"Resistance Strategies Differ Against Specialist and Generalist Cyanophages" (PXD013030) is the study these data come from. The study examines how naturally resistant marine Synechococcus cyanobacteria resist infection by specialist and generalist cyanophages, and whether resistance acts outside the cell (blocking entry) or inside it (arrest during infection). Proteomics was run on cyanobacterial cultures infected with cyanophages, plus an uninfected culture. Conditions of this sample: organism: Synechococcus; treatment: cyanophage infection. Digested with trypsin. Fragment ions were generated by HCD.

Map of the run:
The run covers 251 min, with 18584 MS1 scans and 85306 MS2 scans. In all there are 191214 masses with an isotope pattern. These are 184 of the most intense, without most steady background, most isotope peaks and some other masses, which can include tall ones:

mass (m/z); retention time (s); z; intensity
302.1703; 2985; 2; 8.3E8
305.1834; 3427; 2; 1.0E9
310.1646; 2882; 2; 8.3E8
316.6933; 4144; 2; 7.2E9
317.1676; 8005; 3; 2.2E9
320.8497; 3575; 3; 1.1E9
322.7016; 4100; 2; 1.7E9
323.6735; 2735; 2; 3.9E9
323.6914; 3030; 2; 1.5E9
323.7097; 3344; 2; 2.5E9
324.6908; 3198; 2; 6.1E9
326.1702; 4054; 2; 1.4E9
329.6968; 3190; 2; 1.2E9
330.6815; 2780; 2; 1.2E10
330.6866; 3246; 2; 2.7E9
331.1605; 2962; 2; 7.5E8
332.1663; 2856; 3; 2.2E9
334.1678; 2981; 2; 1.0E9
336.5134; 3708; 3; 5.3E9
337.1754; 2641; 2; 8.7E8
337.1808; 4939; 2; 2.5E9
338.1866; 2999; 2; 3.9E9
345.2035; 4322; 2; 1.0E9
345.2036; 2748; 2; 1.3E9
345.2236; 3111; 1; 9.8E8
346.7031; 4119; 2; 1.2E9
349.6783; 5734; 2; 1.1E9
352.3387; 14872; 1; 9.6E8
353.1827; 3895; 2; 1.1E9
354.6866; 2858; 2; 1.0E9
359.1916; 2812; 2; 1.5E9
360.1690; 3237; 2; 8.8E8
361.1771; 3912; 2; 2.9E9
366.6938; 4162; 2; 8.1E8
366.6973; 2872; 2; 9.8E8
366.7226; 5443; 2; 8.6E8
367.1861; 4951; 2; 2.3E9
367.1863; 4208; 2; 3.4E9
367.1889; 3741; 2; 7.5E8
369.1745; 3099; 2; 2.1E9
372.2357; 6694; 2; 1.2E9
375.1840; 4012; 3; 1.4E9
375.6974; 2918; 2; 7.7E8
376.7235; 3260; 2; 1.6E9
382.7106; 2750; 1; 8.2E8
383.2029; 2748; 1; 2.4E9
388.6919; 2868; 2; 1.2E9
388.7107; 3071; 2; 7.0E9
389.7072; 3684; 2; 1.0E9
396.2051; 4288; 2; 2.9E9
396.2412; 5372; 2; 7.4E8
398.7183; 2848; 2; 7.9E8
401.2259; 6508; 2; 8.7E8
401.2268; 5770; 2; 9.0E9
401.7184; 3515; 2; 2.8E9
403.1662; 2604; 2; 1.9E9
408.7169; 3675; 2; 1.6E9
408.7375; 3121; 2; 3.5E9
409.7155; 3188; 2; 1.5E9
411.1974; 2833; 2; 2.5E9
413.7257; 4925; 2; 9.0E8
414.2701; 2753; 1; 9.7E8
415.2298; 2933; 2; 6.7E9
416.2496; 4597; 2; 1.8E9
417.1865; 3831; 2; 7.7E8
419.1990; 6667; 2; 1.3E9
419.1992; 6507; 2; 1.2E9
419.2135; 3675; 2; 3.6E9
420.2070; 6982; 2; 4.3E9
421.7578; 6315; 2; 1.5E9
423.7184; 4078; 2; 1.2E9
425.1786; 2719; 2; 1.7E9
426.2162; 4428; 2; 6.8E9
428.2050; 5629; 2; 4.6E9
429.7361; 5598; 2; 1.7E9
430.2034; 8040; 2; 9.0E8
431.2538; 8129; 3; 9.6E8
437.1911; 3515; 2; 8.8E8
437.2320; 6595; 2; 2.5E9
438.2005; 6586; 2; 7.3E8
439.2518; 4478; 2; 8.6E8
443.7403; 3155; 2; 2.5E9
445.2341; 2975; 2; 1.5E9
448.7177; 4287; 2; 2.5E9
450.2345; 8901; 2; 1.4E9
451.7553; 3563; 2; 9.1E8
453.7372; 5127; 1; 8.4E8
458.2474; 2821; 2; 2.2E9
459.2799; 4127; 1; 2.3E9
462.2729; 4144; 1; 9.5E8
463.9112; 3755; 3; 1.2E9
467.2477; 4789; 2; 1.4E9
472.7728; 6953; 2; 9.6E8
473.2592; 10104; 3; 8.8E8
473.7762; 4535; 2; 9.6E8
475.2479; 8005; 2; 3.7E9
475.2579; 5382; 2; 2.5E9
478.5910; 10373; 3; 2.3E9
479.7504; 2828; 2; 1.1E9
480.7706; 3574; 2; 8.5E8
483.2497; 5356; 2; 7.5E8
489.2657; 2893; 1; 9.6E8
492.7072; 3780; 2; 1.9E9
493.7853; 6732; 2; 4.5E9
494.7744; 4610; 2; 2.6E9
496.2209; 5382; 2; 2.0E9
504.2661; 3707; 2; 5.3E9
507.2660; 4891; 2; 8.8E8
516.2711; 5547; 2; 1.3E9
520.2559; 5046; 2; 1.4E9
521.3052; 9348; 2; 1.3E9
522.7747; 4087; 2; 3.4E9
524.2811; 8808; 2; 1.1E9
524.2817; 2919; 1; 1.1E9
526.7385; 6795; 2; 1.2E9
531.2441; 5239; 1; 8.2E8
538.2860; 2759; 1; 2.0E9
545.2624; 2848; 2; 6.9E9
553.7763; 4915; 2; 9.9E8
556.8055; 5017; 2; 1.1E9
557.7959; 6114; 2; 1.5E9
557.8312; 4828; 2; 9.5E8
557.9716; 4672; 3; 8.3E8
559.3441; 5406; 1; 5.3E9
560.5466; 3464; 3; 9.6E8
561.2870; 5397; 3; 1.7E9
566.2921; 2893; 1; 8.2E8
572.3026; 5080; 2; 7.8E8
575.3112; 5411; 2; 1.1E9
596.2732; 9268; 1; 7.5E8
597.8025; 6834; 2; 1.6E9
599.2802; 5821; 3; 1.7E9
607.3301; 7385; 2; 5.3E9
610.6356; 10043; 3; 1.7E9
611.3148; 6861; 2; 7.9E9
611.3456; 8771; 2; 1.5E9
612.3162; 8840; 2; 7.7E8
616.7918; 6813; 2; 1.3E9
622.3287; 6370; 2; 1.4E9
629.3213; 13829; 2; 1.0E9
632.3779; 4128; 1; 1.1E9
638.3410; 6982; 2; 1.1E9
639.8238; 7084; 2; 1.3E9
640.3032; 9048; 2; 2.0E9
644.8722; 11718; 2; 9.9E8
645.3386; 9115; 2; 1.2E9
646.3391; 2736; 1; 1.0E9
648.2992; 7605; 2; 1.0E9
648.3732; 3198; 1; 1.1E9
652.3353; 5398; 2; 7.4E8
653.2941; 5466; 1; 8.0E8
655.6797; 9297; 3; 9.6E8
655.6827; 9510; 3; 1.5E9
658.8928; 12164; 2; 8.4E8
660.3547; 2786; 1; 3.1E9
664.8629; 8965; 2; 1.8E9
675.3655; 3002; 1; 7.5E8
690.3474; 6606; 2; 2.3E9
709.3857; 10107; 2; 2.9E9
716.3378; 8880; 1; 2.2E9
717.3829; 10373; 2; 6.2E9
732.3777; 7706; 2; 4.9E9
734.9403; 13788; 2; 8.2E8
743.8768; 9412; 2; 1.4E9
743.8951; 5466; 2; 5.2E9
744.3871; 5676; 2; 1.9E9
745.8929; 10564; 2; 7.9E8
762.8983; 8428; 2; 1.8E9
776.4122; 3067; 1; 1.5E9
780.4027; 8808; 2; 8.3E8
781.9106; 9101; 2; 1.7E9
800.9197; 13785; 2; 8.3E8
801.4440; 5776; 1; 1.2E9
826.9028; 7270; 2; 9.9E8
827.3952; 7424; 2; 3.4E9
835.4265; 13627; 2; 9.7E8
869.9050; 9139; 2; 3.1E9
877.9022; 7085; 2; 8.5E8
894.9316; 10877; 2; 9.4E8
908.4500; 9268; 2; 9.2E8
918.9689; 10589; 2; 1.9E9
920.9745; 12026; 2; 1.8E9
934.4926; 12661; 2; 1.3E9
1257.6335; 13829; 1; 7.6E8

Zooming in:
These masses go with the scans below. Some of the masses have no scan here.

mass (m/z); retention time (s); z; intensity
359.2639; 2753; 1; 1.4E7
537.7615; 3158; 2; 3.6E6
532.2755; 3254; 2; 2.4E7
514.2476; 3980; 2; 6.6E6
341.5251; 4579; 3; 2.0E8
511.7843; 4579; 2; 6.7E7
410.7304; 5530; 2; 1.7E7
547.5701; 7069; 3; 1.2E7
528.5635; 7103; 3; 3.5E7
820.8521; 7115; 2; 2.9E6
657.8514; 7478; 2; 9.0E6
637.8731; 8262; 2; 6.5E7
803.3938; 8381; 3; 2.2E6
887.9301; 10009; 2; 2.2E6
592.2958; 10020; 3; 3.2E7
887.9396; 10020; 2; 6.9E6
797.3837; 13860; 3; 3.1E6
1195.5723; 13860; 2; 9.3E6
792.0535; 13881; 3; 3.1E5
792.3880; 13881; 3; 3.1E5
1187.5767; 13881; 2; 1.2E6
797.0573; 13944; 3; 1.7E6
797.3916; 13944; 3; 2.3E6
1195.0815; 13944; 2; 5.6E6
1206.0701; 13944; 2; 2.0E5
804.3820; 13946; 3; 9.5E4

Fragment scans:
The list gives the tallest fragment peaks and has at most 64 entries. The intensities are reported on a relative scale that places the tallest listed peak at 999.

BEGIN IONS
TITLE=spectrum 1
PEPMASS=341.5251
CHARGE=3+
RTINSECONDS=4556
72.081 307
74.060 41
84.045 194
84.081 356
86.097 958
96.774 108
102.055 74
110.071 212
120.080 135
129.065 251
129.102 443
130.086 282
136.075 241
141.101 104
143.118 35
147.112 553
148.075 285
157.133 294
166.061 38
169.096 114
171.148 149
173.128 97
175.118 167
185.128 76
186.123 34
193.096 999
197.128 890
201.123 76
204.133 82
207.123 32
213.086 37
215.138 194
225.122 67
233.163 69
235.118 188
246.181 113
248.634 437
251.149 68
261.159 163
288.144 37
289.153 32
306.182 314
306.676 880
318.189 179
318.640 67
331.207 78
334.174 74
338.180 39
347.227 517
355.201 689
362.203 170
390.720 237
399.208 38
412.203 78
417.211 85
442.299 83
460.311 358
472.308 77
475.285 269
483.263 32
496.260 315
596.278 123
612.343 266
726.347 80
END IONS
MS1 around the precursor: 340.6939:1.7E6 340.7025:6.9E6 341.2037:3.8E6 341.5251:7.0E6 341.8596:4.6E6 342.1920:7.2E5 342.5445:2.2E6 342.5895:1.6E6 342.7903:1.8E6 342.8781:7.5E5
Ions assigned: 147.11: y1+, 74.06: y1++, 204.13: y2+, 362.20: y4+, 475.29: y5+, 612.34: y6+, 306.68: y6++, 355.20: y7++, 390.72: y8++, 129.10: y1-H2O+, 130.09: y1-NH3+, 186.12: y2-H2O+, 225.12: b2-H2O+, 102.06: a1+, 215.14: a2+, 338.18: internal HLS, 84.05: imm(E-H2O), 84.08: imm(K-NH3), 86.10: imm(L/I), 110.07: imm(H)
Shortlist:
- EIAPHLSAGK	firm

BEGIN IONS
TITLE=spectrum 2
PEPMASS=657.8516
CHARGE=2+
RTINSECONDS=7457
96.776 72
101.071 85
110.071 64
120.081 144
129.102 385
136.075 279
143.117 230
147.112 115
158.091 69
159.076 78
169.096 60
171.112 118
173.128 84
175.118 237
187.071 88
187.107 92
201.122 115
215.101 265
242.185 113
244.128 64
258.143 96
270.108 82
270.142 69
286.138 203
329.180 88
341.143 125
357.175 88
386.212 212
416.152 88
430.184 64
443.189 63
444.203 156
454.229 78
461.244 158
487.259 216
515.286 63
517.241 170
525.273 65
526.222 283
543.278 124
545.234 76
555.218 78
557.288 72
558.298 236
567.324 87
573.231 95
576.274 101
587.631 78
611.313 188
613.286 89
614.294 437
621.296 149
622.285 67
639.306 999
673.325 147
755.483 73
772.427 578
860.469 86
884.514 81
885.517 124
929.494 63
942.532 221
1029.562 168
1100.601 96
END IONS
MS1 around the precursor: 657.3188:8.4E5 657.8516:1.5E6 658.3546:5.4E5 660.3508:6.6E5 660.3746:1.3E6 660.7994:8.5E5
Ions assigned: 175.12: y1+, 386.21: y3+, 487.26: y4+, 558.30: y5+, 772.43: y7+, 885.52: y8+, 942.53: y9+, 1029.56: y10+, 515.29: y10++, 1100.60: y11+, 215.10: b2+, 286.14: b3+, 543.28: b6+, 929.49: b10+, 158.09: y1-NH3+, 187.11: a2+, 258.14: a3+, 270.14: internal ATP, 329.18: internal ASGL
Shortlist:
- VDASGLITATPNR	firm

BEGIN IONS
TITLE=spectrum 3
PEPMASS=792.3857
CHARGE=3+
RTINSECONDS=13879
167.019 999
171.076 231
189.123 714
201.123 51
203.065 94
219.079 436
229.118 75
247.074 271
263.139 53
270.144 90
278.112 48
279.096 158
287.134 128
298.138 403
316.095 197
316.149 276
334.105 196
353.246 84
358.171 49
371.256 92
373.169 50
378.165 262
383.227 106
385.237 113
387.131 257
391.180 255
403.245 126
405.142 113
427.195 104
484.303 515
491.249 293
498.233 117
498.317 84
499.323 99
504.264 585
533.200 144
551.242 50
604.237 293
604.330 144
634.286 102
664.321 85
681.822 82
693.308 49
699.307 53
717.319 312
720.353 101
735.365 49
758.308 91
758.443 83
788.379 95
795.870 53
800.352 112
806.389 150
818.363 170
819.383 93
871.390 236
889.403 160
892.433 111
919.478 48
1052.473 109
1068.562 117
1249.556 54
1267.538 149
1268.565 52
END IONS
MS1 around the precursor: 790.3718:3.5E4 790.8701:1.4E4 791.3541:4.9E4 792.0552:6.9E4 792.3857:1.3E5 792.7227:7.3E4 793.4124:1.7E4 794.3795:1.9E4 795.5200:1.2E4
Ions assigned: 189.12: y2+, 391.18: y4+, 504.26: y5+, 247.07: b2+, 334.11: b3+, 405.14: b4+, 533.20: b5+, 604.24: b6+, 717.32: b7+, 818.36: b8+, 889.40: b9+, 1052.47: b10+, 373.17: y4-H2O+, 316.10: b3-H2O+, 387.13: b4-H2O+, 699.31: b7-H2O+, 800.35: b8-H2O+, 871.39: b9-H2O+, 1249.56: b12-H2O+, 219.08: a2+, 201.12: internal SL, 203.07: internal N[Deamidated]S, 229.12: internal LD, 263.14: internal YV, 278.11: internal YN, 279.10: internal DY, 287.13: internal SAQ, 298.14: internal IN[Deamidated]S-H2O, 316.15: internal IN[Deamidated]S, 358.17: internal SAQA, 378.17: internal DYV, 491.25: internal LDYV
Shortlist:
- DMSAQALTAYNTLLDYVIN[Deamidated]SLG at M+1	good

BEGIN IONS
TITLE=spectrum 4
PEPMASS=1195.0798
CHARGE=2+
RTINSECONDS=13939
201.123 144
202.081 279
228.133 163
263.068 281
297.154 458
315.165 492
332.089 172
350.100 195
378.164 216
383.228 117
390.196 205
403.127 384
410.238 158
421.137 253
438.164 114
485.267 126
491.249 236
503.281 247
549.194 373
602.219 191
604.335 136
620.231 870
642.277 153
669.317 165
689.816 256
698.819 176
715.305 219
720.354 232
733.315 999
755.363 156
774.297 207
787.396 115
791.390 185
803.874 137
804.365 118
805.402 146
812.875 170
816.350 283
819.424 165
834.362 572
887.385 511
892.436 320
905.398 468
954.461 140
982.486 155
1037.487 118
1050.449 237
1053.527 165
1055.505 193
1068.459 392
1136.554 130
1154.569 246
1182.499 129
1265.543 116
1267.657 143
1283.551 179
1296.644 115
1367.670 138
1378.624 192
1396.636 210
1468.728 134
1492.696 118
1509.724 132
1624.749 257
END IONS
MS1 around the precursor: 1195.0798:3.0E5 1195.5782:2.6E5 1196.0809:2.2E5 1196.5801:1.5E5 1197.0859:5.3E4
Ions assigned: 390.20: y4+, 503.28: y5+, 263.07: b2+, 350.10: b3+, 421.14: b4+, 549.19: b5+, 620.23: b6+, 733.32: b7+, 834.36: b8+, 905.40: b9+, 1068.46: b10+, 1182.50: b11+, 1283.55: b12+, 1396.64: b13+, 1509.72: b14+, 1624.75: b15+, 485.27: y5-H2O+, 332.09: b3-H2O+, 403.13: b4-H2O+, 602.22: b6-H2O+, 669.32: b7-CH4SO+, 715.31: b7-H2O+, 816.35: b8-H2O+, 887.39: b9-H2O+, 1050.45: b10-H2O+, 1265.54: b12-H2O+, 1378.62: b13-H2O+, 1492.70: b14-NH3+, 201.12: internal SL, 202.08: internal NS, 228.13: internal IN, 297.15: internal INS-H2O, 315.17: internal INS, 378.16: internal DYV, 491.25: internal LDYV
Shortlist:
- DM[Oxidation]SAQALTAYNTLLDYVINSLG	firm

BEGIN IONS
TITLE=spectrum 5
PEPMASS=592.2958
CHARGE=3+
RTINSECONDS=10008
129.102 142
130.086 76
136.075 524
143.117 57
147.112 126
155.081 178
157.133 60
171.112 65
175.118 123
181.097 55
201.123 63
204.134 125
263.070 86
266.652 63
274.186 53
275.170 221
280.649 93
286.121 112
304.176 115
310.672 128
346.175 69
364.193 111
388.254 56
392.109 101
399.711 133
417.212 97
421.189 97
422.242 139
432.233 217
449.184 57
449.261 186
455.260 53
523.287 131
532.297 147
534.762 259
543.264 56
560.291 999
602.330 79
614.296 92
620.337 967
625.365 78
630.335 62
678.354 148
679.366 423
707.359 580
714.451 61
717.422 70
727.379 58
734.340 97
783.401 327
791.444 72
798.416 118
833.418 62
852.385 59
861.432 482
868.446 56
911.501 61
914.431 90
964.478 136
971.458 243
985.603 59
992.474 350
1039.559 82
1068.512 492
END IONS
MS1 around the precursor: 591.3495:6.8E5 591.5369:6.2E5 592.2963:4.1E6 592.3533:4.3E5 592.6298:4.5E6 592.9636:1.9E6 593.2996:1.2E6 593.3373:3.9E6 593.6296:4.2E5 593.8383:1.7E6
Ions assigned: 147.11: y1+, 204.13: y2+, 275.17: y3+, 422.24: y4+, 523.29: y5+, 620.34: y6+, 310.67: y6++, 783.40: y7+, 914.43: y8+, 971.46: y9+, 1068.51: y10+, 534.76: y10++, 304.18: b2+, 432.23: b3+, 560.29: b4+, 280.65: b4++, 707.36: b5+, 861.43: b7+, 992.47: b8+, 129.10: y1-H2O+, 130.09: y1-NH3+, 602.33: y6-H2O+, 543.26: b4-NH3+, 532.30: a4+, 679.37: a5+, 964.48: a8+, 155.08: internal PG, 286.12: internal PGM, 346.18: internal PTF, 417.21: internal PTFA, 449.18: internal PGMY, 136.08: imm(Y)
Shortlist:
- RFQQFPGMYPTFAGK	firm

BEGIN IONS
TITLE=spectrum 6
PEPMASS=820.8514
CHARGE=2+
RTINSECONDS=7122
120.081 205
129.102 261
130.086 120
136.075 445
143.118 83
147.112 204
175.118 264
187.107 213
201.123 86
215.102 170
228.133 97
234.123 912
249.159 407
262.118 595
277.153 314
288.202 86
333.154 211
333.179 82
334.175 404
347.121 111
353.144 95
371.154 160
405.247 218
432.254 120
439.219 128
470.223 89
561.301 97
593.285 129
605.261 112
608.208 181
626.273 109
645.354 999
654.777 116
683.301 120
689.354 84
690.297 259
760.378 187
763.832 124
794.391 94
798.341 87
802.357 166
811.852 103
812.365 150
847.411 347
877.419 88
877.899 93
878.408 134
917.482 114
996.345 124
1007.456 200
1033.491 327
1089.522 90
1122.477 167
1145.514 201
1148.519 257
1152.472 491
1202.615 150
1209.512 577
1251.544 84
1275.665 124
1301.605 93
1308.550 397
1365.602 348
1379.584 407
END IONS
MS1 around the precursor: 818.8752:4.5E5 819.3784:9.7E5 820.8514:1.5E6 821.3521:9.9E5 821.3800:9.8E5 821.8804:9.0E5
Ions assigned: 147.11: y1+, 333.18: y3+, 645.35: y6+, 760.38: y7+, 847.41: y8+, 1033.49: y9+, 1148.52: y10+, 1379.58: y12+, 690.30: y12++, 763.83: y13++, 262.12: b2+, 333.15: b3+, 608.21: b5+, 996.35: b8+, 654.78: b11++, 129.10: y1-H2O+, 130.09: y1-NH3+, 234.12: a2+, 811.85: precursor-H2O++, 120.08: imm(F)
Shortlist:
- [Carbamidomethyl]-GFAC[Carbamidomethyl]DWSDPSKGEK	fair

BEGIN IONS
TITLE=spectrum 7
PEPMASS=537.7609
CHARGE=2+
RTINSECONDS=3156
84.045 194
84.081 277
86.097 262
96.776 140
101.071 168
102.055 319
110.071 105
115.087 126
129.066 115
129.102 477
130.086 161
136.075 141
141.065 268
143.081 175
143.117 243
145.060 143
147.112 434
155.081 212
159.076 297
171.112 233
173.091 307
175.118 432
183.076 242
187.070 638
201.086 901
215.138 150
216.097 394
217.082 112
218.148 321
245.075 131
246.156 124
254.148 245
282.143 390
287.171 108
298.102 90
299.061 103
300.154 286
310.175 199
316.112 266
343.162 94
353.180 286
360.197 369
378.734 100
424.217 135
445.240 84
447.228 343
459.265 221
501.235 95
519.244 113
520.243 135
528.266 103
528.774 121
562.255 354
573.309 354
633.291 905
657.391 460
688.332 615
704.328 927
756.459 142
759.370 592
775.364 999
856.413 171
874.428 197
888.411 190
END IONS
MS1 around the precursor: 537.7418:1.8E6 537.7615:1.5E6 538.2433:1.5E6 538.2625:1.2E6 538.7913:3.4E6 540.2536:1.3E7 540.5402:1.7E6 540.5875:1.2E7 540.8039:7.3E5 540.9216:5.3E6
Ions assigned: 175.12: y1+, 360.20: y3+, 447.23: y4+, 562.26: y5+, 633.29: y6+, 704.33: y7+, 775.36: y8+, 874.43: y9+, 201.09: b2+, 300.15: b3+, 183.08: b2-H2O+, 282.14: b3-H2O+, 353.18: b4-H2O+, 424.22: b5-H2O+, 102.06: a1+, 173.09: a2+, 115.09: internal AA-CO, 143.08: internal AA, 143.12: internal AV-CO, 159.08: internal AD-CO, 171.11: internal AV, 187.07: internal AD, 216.10: internal SQ, 84.05: imm(E-H2O), 101.07: imm(Q)
Shortlist:
- EAVAAADSQGR	firm

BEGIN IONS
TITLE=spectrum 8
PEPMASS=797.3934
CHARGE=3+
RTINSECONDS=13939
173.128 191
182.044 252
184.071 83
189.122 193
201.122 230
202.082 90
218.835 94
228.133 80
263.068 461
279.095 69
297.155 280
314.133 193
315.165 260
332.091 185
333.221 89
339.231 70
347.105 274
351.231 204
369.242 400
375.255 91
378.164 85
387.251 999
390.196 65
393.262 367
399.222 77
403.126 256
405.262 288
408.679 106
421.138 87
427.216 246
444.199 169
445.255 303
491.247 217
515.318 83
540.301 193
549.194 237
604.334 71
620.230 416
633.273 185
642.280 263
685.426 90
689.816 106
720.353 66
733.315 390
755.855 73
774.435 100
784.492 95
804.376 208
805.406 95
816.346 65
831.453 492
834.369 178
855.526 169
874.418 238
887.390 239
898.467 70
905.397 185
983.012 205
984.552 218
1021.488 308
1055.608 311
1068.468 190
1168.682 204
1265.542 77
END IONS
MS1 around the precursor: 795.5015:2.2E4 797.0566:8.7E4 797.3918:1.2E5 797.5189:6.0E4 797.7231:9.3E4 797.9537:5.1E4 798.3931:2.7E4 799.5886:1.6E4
Ions assigned: 189.12: y2+, 390.20: y4+, 263.07: b2+, 421.14: b4+, 549.19: b5+, 620.23: b6+, 733.32: b7+, 834.37: b8+, 905.40: b9+, 1068.47: b10+, 332.09: b3-H2O+, 403.13: b4-H2O+, 816.35: b8-H2O+, 887.39: b9-H2O+, 1265.54: b12-H2O+, 297.16: internal INS-H2O, 315.17: internal INS, 378.16: internal DYV, 491.25: internal LDYV
Shortlist:
- DM[Oxidation]SAQALTAYNTLLDYVINSLG at M+1	good

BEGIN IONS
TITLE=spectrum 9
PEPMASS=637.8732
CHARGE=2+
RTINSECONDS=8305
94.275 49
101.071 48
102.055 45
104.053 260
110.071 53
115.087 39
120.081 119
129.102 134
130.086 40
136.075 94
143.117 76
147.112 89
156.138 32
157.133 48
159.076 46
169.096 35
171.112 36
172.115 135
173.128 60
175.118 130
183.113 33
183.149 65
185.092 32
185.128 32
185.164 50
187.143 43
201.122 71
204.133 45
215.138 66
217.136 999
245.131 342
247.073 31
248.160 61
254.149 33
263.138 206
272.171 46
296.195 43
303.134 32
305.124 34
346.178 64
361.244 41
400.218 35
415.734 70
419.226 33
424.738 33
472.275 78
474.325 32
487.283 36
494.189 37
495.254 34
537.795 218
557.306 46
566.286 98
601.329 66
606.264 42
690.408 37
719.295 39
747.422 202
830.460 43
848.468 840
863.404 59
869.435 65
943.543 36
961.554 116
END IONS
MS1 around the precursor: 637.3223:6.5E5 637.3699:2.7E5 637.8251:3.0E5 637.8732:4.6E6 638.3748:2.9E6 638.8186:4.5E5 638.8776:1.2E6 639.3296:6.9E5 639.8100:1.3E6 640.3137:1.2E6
Ions assigned: -
Shortlist: unknown

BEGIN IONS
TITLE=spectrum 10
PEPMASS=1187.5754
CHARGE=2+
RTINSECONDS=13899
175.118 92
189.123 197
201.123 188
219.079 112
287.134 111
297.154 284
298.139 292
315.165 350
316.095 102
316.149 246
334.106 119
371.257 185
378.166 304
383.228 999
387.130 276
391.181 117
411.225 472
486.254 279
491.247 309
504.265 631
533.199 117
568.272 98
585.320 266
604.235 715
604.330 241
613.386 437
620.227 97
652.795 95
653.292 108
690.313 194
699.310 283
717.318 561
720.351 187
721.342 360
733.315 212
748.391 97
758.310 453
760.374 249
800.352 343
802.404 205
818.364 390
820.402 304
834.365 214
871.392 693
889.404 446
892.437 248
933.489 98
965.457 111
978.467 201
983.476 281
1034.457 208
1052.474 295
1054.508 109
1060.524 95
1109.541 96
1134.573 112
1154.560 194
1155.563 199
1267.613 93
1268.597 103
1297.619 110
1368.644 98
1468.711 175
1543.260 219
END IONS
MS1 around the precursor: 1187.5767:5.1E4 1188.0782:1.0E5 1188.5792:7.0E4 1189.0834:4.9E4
Ions assigned: 189.12: y2+, 391.18: y4+, 504.27: y5+, 334.11: b3+, 533.20: b5+, 604.24: b6+, 717.32: b7+, 818.36: b8+, 889.40: b9+, 1052.47: b10+, 486.25: y5-H2O+, 585.32: y6-H2O+, 748.39: y7-H2O+, 1468.71: y13-NH3+, 316.10: b3-H2O+, 387.13: b4-H2O+, 699.31: b7-H2O+, 800.35: b8-H2O+, 871.39: b9-H2O+, 1034.46: b10-H2O+, 219.08: a2+, 287.13: internal SAQ, 298.14: internal IN[Deamidated]S-H2O, 316.15: internal IN[Deamidated]S, 378.17: internal DYV, 491.25: internal LDYV
Shortlist:
- DMSAQALTAYNTLLDYVIN[Deamidated]SLG	good

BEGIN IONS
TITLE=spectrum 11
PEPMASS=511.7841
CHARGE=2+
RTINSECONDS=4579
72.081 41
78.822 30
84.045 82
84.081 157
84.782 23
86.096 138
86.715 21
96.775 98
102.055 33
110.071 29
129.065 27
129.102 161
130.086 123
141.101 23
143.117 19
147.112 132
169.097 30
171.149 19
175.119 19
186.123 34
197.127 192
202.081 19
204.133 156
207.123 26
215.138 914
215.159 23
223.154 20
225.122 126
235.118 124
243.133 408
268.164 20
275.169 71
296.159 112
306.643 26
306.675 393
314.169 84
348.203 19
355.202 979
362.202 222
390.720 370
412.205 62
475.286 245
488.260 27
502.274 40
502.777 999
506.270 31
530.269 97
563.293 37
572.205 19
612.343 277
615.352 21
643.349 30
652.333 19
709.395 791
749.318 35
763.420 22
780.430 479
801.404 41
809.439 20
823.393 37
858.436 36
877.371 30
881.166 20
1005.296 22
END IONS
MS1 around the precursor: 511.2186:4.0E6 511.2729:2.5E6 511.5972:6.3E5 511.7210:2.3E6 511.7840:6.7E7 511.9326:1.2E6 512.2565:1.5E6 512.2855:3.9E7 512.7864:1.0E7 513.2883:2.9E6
The same neutral mass as scan 1, in a different charge state and at about the same time. Recurring here: scan 1's y1+, y2+, y4+, y5+, y6+, y6++, y7++ and y8++.
Ions assigned: 147.11: y1+, 204.13: y2+, 275.17: y3+, 362.20: y4+, 475.29: y5+, 612.34: y6+, 306.68: y6++, 709.40: y7+, 355.20: y7++, 780.43: y8+, 390.72: y8++, 243.13: b2+, 314.17: b3+, 129.10: y1-H2O+, 130.09: y1-NH3+, 186.12: y2-H2O+, 225.12: b2-H2O+, 296.16: b3-H2O+, 530.27: b5-H2O+, 643.35: b6-H2O+, 858.44: b9-H2O+, 102.06: a1+, 215.14: a2+, 502.78: precursor-H2O++, 129.07: internal AG, 141.10: internal AP-CO, 169.10: internal AP, 207.12: internal PH-CO, 235.12: internal PH, 348.20: internal PHL, 506.27: internal PHLSA, 563.29: internal PHLSAG, 84.05: imm(E-H2O), 84.08: imm(K-NH3), 86.10: imm(L/I), 110.07: imm(H)
Shortlist:
- EIAPHLSAGK	firm

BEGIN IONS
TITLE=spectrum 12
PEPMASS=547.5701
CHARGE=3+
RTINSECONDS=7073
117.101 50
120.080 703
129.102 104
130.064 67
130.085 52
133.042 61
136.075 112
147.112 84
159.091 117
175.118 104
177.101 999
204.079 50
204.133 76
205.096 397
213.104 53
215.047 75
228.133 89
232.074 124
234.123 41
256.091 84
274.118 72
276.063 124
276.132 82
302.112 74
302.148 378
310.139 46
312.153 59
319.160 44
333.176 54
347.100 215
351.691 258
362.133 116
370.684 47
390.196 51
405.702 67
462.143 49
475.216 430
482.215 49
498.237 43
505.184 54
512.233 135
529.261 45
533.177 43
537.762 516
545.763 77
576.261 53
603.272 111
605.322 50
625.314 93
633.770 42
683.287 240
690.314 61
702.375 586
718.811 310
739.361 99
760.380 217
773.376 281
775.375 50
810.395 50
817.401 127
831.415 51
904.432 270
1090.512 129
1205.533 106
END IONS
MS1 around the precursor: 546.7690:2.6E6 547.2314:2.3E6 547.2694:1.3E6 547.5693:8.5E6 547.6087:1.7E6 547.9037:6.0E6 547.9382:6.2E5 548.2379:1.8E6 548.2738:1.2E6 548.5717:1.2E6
Ions assigned: 147.11: y1+, 333.18: y2+, 390.20: y3+, 605.32: y5+, 702.38: y6+, 351.69: y6++, 817.40: y7+, 904.43: y8+, 1090.51: y9+, 545.76: y9++, 1205.53: y10+, 603.27: y10++, 683.29: y11++, 718.81: y12++, 205.10: b2+, 276.13: b3+, 129.10: y1-H2O+, 130.09: y1-NH3+, 533.18: b5-H2O+, 177.10: a2+, 204.08: internal AC[Carbamidomethyl]-CO, 232.07: internal AC[Carbamidomethyl], 274.12: internal WS, 276.06: internal C[Carbamidomethyl]D, 302.11: internal DW, 347.10: internal AC[Carbamidomethyl]D, 462.14: internal C[Carbamidomethyl]DW, 120.08: imm(F), 133.04: imm(C(cam)), 159.09: imm(W)
Shortlist:
- GFAC[Carbamidomethyl]DWSDPSKGE[Carbamidomethyl]K	tentative
- GFAC[Carbamidomethyl]DWSDPSK[Carbamidomethyl]GEK	speculative
The fragments leave the site open.

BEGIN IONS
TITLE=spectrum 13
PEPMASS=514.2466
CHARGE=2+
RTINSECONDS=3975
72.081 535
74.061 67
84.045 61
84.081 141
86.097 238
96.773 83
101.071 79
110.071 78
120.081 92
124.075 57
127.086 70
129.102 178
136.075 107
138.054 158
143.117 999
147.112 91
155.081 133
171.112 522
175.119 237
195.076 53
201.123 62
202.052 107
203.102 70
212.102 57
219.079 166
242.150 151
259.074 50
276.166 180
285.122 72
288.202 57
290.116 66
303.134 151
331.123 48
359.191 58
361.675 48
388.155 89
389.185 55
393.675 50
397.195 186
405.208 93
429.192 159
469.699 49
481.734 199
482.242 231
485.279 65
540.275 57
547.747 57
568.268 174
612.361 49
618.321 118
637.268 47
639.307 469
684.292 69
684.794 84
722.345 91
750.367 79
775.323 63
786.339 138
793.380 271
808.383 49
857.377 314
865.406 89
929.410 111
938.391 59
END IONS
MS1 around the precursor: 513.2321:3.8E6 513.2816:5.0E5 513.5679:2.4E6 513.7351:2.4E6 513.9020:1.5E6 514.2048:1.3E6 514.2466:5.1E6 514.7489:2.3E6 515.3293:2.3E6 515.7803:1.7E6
Ions assigned: 175.12: y1+, 276.17: y2+, 405.21: y3+, 568.27: y4+, 639.31: y5+, 786.34: y6+, 393.68: y6++, 857.38: y7+, 429.19: y7++, 171.11: b2+, 242.15: b3+, 389.19: b4+, 722.35: y6-CH4SO+, 361.68: y6-CH4SO++, 793.38: y7-CH4SO+, 397.20: y7-CH4SO++, 143.12: a2+, 219.08: internal AM[Oxidation], 290.12: internal AM[Oxidation]A, 72.08: imm(V), 74.06: imm(T), 84.05: imm(E-H2O), 136.08: imm(Y)
Shortlist:
- AVAM[Oxidation]AYETR	firm

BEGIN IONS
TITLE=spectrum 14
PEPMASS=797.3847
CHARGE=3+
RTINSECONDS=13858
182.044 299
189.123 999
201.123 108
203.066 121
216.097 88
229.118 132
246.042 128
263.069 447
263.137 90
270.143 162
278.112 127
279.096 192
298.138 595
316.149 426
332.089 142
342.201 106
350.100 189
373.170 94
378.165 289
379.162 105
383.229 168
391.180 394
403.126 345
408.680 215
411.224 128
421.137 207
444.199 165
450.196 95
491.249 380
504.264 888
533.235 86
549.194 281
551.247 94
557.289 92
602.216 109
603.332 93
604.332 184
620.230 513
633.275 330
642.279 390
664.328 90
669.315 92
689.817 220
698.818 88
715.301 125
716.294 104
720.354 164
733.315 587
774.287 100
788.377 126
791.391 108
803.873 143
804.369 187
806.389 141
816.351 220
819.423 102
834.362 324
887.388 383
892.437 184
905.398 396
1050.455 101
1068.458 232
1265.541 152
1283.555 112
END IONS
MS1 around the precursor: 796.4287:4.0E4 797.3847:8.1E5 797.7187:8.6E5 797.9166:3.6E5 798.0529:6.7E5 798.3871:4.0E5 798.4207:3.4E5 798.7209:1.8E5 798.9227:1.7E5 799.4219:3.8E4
Against scan 4, the neutral mass is about 0.99 Da heavier. The peaks in common include that scan's b4+, b5+, b6+, b7+, b8+, b9+, b10+ and b12+. Shifted by that mass: scan 4's y4+ to 391.18, y5+ to 504.26.
Ions assigned: 189.12: y2+, 391.18: y4+, 504.26: y5+, 603.33: y6+, 263.07: b2+, 350.10: b3+, 421.14: b4+, 549.19: b5+, 620.23: b6+, 733.32: b7+, 834.36: b8+, 905.40: b9+, 1068.46: b10+, 1283.56: b12+, 373.17: y4-H2O+, 332.09: b3-H2O+, 403.13: b4-H2O+, 602.22: b6-H2O+, 669.32: b7-CH4SO+, 715.30: b7-H2O+, 716.29: b7-NH3+, 816.35: b8-H2O+, 887.39: b9-H2O+, 1050.46: b10-H2O+, 1265.54: b12-H2O+, 201.12: internal SL, 203.07: internal N[Deamidated]S, 216.10: internal NT, 229.12: internal LD, 263.14: internal YV, 278.11: internal YN, 279.10: internal DY, 298.14: internal IN[Deamidated]S-H2O, 316.15: internal IN[Deamidated]S, 342.20: internal LLD, 378.17: internal DYV, 379.16: internal YNT, 450.20: internal TAYN, 491.25: internal LDYV
Shortlist:
- DM[Oxidation]SAQALTAYNTLLDYVIN[Deamidated]SLG	good

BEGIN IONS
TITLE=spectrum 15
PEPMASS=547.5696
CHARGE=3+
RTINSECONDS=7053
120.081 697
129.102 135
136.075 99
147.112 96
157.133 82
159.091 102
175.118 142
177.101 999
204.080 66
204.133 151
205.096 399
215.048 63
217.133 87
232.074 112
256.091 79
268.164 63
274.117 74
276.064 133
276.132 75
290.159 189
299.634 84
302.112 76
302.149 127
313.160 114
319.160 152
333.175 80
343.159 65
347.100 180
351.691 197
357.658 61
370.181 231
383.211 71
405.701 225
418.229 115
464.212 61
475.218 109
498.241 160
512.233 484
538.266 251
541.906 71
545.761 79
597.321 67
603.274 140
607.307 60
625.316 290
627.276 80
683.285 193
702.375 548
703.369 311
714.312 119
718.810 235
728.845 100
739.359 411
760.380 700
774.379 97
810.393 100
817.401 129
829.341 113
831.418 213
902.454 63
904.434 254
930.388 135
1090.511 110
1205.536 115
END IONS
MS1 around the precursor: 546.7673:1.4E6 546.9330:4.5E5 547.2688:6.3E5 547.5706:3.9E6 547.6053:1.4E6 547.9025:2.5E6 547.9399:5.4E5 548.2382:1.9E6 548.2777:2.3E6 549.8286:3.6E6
Ions assigned: 147.11: y1+, 333.18: y3+, 702.38: y6+, 351.69: y6++, 817.40: y7+, 904.43: y8+, 1090.51: y9+, 545.76: y9++, 1205.54: y10+, 603.27: y10++, 718.81: y12++, 205.10: b2+, 276.13: b3+, 129.10: y1-H2O+, 177.10: a2+, 347.10: internal AC[Carbamidomethyl]D, 120.08: imm(F), 159.09: imm(W)
Shortlist:
- GFAC[Carbamidomethyl]DWSDPSK[Carbamidomethyl]GEK	tentative
- GFAC[Carbamidomethyl]DWSDPSKGE[Carbamidomethyl]K	speculative
The fragments leave the site open.

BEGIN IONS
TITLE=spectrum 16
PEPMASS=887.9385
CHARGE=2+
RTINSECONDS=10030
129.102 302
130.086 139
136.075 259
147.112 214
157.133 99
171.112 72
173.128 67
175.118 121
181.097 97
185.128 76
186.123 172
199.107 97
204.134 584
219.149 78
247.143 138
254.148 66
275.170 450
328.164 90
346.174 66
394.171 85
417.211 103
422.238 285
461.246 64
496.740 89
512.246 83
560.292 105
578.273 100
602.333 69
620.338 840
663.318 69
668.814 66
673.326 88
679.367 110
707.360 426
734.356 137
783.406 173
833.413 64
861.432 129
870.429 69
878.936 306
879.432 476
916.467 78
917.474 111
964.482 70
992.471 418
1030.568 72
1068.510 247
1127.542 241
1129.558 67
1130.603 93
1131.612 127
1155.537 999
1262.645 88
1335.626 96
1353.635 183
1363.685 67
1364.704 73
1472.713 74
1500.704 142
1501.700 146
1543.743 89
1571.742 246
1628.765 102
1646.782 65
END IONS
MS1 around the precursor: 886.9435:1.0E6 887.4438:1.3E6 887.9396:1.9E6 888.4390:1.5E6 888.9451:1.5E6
The same neutral mass as scan 5, in a different charge state and at about the same time. Shared peaks include scan 5's b8+, y1+, y2+, y3+, y4+, y6+, y7+ and y10+.
Ions assigned: 147.11: y1+, 204.13: y2+, 275.17: y3+, 422.24: y4+, 620.34: y6+, 783.41: y7+, 1068.51: y10+, 560.29: b4+, 707.36: b5+, 861.43: b7+, 992.47: b8+, 496.74: b8++, 1155.54: b9+, 578.27: b9++, 1353.64: b11+, 1500.70: b12+, 1571.74: b13+, 1628.77: b14+, 129.10: y1-H2O+, 130.09: y1-NH3+, 186.12: y2-H2O+, 602.33: y6-H2O+, 663.32: y12-H2O++, 1335.63: b11-H2O+, 668.81: b11-NH3++, 679.37: a5+, 964.48: a8+, 1127.54: a9+, 1472.71: a12+, 1543.74: a13+, 878.94: precursor-H2O++, 879.43: precursor-NH3++, 171.11: internal PT-CO, 181.10: internal PT-H2O, 199.11: internal PT, 328.16: internal PTF-H2O, 346.17: internal PTF, 417.21: internal PTFA, 136.08: imm(Y), 1501.70: b12+ M+1
Shortlist:
- RFQQFPGMYPTFAGK	firm

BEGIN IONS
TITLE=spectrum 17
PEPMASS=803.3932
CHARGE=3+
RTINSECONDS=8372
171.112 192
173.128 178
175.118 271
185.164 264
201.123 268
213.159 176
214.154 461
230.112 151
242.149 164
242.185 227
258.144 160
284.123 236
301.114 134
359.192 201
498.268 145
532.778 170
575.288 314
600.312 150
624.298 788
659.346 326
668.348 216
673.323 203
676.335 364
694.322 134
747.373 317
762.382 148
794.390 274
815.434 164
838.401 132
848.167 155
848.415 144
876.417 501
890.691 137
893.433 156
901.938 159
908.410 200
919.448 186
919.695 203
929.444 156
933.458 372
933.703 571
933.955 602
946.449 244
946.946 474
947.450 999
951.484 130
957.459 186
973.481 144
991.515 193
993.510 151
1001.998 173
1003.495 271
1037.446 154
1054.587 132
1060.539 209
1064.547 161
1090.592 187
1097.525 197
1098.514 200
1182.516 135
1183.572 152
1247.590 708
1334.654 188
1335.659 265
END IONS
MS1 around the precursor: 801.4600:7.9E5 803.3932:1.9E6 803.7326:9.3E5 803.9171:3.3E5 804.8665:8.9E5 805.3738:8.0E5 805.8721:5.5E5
Ions assigned: -
Shortlist: none found

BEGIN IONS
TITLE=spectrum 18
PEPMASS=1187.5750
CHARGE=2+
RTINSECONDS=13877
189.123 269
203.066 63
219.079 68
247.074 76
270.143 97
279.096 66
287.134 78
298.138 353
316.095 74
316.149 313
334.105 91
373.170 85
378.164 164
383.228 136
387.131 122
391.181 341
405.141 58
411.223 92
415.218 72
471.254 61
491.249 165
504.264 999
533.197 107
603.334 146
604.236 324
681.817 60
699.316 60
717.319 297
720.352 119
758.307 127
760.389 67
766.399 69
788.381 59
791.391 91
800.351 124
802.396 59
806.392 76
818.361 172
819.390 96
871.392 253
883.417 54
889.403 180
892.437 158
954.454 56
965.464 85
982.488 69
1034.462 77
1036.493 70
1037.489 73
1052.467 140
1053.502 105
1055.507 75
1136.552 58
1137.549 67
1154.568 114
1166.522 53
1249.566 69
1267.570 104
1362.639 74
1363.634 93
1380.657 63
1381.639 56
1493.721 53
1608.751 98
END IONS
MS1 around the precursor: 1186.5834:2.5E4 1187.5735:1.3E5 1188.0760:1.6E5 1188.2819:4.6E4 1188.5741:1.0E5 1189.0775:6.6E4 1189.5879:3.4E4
Same precursor as scan 10 and at about the same time. The peaks in common include scan 10's b6+, b7+, b8+, b9+, b10+, y2+, y4+ and y5+.
Ions assigned: 189.12: y2+, 391.18: y4+, 504.26: y5+, 603.33: y6+, 766.40: y7+, 247.07: b2+, 334.11: b3+, 405.14: b4+, 533.20: b5+, 604.24: b6+, 717.32: b7+, 818.36: b8+, 889.40: b9+, 1052.47: b10+, 1166.52: b11+, 1267.57: b12+, 1380.66: b13+, 1493.72: b14+, 1608.75: b15+, 373.17: y4-H2O+, 316.10: b3-H2O+, 387.13: b4-H2O+, 699.32: b7-H2O+, 800.35: b8-H2O+, 871.39: b9-H2O+, 1034.46: b10-H2O+, 1362.64: b13-H2O+, 219.08: a2+, 203.07: internal N[Deamidated]S, 279.10: internal DY, 287.13: internal SAQ, 298.14: internal IN[Deamidated]S-H2O, 316.15: internal IN[Deamidated]S, 378.16: internal DYV, 415.22: internal VIN[Deamidated]S, 491.25: internal LDYV, 1363.63: b13-H2O+ M+1
Shortlist:
- DMSAQALTAYNTLLDYVIN[Deamidated]SLG	firm

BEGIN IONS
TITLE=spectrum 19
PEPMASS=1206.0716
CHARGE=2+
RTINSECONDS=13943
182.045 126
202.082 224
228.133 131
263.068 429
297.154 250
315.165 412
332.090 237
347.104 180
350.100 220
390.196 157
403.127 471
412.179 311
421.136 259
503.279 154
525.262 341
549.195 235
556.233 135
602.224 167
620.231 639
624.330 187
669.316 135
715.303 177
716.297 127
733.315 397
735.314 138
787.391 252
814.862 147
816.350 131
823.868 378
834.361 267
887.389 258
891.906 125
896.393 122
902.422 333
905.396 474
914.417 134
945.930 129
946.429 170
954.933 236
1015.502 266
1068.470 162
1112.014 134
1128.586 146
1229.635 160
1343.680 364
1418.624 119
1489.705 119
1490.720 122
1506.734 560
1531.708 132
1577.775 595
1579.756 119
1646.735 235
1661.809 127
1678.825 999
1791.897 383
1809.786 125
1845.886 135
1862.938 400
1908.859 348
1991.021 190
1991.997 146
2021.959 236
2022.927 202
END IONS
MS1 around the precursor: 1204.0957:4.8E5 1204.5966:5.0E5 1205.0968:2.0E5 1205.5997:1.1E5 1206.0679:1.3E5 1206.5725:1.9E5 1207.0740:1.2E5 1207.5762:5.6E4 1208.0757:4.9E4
Relative to scan 4, the neutral mass is about 21.98 Da heavier. Recurring here: scan 4's b5+, b6+, b7+, b8+, b9+, b10+, y4+ and y5+. Shifted by that mass: scan 4's b15+ to 1646.74.
Ions assigned: 390.20: y4+, 503.28: y5+, 902.42: y8+, 1015.50: y9+, 1128.59: y10+, 1229.64: y11+, 1343.68: y12+, 1506.73: y13+, 1577.78: y14+, 1678.83: y15+, 1791.90: y16+, 1862.94: y17+, 1991.02: y18+, 263.07: b2+, 350.10: b3+, 421.14: b4+, 549.20: b5+, 620.23: b6+, 733.32: b7+, 834.36: b8+, 905.40: b9+, 1068.47: b10+, 1646.74: b15+, 1809.79: b16+, 1908.86: b17+, 2021.96: b18+, 1489.71: y13-NH3+, 1661.81: y15-NH3+, 332.09: b3-H2O+, 403.13: b4-H2O+, 556.23: b6-CH4SO+, 602.22: b6-H2O+, 669.32: b7-CH4SO+, 715.30: b7-H2O+, 716.30: b7-NH3+, 816.35: b8-H2O+, 887.39: b9-H2O+, 202.08: internal NS, 228.13: internal IN, 297.15: internal INS-H2O, 315.17: internal INS, 1490.72: y13-NH3+ M+1
Shortlist:
- DM[Oxidation]SAQALTAYNTLLDYVINSLG with a sodium ion in place of a proton (+21.982 Da); the site is not settled	good

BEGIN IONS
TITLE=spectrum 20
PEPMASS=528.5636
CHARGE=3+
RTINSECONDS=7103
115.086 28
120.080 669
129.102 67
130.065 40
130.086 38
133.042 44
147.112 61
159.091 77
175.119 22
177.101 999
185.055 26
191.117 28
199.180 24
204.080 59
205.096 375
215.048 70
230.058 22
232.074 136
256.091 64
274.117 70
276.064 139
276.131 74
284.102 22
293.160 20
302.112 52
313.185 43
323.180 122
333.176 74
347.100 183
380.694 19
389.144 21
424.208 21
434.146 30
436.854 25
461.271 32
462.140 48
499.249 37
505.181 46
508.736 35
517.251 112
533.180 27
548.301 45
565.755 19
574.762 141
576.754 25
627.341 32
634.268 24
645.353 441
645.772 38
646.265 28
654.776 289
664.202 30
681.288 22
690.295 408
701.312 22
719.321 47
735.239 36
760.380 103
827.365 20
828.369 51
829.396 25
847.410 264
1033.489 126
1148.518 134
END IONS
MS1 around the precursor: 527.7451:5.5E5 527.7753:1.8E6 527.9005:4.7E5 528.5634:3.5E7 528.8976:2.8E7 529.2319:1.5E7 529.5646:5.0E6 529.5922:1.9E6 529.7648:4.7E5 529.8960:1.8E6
Ions assigned: 147.11: y1+, 333.18: y3+, 461.27: y4+, 548.30: y5+, 645.35: y6+, 323.18: y6++, 760.38: y7+, 380.69: y7++, 847.41: y8+, 424.21: y8++, 1033.49: y9+, 517.25: y9++, 1148.52: y10+, 574.76: y10++, 436.85: y11+++, 690.30: y12++, 205.10: b2+, 276.13: b3+, 129.10: y1-H2O+, 130.09: y1-NH3+, 627.34: y6-H2O+, 829.40: y8-H2O+, 508.74: y9-NH3++, 565.76: y10-H2O++, 681.29: y12-H2O++, 533.18: b5-H2O+, 177.10: a2+, 204.08: internal AC[Carbamidomethyl]-CO, 232.07: internal AC[Carbamidomethyl], 274.12: internal WS, 276.06: internal C[Carbamidomethyl]D, 302.11: internal DW, 313.19: internal PSK, 347.10: internal AC[Carbamidomethyl]D, 389.14: internal DWS, 462.14: internal C[Carbamidomethyl]DW, 499.25: internal PSKGE, 120.08: imm(F), 133.04: imm(C(cam)), 159.09: imm(W)
Shortlist:
- GFAC[Carbamidomethyl]DWSDPSKGEK	firm

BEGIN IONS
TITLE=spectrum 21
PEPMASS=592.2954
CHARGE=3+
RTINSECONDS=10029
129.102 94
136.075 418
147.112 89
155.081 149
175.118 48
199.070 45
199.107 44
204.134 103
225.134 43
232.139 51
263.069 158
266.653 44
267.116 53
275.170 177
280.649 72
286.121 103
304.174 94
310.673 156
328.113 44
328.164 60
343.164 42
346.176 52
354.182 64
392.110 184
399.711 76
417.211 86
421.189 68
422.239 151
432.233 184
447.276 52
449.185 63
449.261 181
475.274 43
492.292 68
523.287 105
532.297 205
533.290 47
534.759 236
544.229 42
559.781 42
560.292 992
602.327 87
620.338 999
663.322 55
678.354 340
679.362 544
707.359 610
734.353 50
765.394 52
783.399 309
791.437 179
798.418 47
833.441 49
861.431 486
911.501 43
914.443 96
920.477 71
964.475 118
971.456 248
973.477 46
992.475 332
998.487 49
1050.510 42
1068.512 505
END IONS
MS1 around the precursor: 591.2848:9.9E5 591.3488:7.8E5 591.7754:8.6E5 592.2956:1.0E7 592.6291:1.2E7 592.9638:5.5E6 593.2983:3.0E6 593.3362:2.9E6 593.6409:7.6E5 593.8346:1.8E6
The same precursor as scan 5 and at about the same time. The peaks in common include scan 5's y5+, y6+, y6++, y7+, y8+, y9+, y10+ and y10++.
Ions assigned: 147.11: y1+, 204.13: y2+, 275.17: y3+, 422.24: y4+, 523.29: y5+, 620.34: y6+, 310.67: y6++, 783.40: y7+, 914.44: y8+, 971.46: y9+, 1068.51: y10+, 534.76: y10++, 304.17: b2+, 432.23: b3+, 560.29: b4+, 280.65: b4++, 707.36: b5+, 354.18: b5++, 861.43: b7+, 992.48: b8+, 129.10: y1-H2O+, 602.33: y6-H2O+, 765.39: y7-H2O+, 1050.51: y10-H2O+, 663.32: y12-H2O++, 532.30: a4+, 679.36: a5+, 833.44: a7+, 964.48: a8+, 155.08: internal PG, 199.11: internal PT, 286.12: internal PGM, 328.16: internal PTF-H2O, 346.18: internal PTF, 417.21: internal PTFA, 449.19: internal PGMY, 136.08: imm(Y)
Shortlist:
- RFQQFPGMYPTFAGK	firm

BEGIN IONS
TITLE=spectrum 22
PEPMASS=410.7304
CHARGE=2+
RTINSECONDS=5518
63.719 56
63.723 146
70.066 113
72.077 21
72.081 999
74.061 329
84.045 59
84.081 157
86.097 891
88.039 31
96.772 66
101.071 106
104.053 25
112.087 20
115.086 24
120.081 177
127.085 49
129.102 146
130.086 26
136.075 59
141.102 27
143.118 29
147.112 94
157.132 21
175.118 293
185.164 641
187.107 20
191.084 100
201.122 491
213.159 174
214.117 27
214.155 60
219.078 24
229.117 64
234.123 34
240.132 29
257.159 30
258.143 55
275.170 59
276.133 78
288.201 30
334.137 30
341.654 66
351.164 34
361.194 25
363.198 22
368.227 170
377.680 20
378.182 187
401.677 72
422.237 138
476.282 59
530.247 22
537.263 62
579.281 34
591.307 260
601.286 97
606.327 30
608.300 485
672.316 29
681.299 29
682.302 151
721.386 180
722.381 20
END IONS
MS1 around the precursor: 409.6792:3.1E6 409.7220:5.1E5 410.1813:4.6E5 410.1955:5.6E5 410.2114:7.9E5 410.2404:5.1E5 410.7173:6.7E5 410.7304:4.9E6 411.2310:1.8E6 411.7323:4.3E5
Ions assigned: 147.11: y1+, 275.17: y2+, 422.24: y3+, 537.26: y4+, 608.30: y5+, 721.39: y6+, 361.19: y6++, 213.16: b2+, 129.10: y1-H2O+, 130.09: y1-NH3+, 257.16: y2-H2O+, 258.14: y2-NH3+, 185.16: a2+, 276.13: internal FQ, 334.14: internal ADF, 72.08: imm(V), 84.05: imm(Q-NH3), 84.08: imm(K-NH3), 86.10: imm(L/I), 88.04: imm(D), 101.07: imm(Q), 120.08: imm(F)
Shortlist:
- VLADFQK	firm

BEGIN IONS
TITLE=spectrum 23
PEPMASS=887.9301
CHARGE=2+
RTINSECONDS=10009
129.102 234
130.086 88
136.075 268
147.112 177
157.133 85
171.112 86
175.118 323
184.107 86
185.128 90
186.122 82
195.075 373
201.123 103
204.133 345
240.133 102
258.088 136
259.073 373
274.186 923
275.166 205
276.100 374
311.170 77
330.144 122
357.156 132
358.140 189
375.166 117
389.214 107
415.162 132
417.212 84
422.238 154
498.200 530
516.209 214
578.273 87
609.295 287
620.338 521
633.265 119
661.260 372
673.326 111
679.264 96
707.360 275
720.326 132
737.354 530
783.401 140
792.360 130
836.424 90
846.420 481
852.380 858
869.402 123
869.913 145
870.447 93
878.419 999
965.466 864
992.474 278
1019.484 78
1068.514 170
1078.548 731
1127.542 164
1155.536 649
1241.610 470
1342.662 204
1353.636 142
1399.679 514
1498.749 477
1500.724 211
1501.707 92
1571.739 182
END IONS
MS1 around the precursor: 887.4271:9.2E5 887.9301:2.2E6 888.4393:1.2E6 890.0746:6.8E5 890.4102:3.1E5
Same precursor as scan 16 and at about the same time. The peaks in common include scan 16's b11+, b13+, y1+, y2+, y4+, y6+, y7+ and y10+.
Ions assigned: 147.11: y1+, 204.13: y2+, 422.24: y4+, 620.34: y6+, 783.40: y7+, 1068.51: y10+, 707.36: b5+, 992.47: b8+, 1155.54: b9+, 578.27: b9++, 1353.64: b11+, 1571.74: b13+, 129.10: y1-H2O+, 130.09: y1-NH3+, 186.12: y2-H2O+, 1127.54: a9+, 417.21: internal PTFA, 136.08: imm(Y)
Shortlist:
- RFQQFPGMYPTFAGK	good

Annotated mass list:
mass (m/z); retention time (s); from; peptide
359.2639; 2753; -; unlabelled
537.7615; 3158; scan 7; EAVAAADSQGR
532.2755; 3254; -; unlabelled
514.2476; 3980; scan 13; AVAM[Oxidation]AYETR
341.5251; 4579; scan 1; EIAPHLSAGK
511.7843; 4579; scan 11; EIAPHLSAGK
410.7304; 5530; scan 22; VLADFQK
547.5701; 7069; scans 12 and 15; GFAC[Carbamidomethyl]DWSDPSK[Carbamidomethyl]GEK (uncertain)
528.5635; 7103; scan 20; GFAC[Carbamidomethyl]DWSDPSKGEK
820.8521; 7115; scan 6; [Carbamidomethyl]-GFAC[Carbamidomethyl]DWSDPSKGEK (uncertain)
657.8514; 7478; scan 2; VDASGLITATPNR
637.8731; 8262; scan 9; unlabelled
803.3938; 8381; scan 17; unlabelled
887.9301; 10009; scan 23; RFQQFPGMYPTFAGK
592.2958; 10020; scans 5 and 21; RFQQFPGMYPTFAGK
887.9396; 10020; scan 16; RFQQFPGMYPTFAGK
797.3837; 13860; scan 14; DM[Oxidation]SAQALTAYNTLLDYVIN[Deamidated]SLG
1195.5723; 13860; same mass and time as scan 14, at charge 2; DM[Oxidation]SAQALTAYNTLLDYVIN[Deamidated]SLG
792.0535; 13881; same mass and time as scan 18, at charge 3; DMSAQALTAYNTLLDYVIN[Deamidated]SLG
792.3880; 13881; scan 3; DMSAQALTAYNTLLDYVIN[Deamidated]SLG at M+1
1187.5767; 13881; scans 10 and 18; DMSAQALTAYNTLLDYVIN[Deamidated]SLG
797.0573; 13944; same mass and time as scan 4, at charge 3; DM[Oxidation]SAQALTAYNTLLDYVINSLG
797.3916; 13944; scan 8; DM[Oxidation]SAQALTAYNTLLDYVINSLG at M+1
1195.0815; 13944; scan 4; DM[Oxidation]SAQALTAYNTLLDYVINSLG
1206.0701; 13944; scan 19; DM[Oxidation]SAQALTAYNTLLDYVINSLG with a sodium ion in place of a proton (+21.982 Da); the site is not settled
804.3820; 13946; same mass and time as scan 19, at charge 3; DM[Oxidation]SAQALTAYNTLLDYVINSLG, carrying a sodium ion in place of a proton (+21.982 Da) at an undetermined site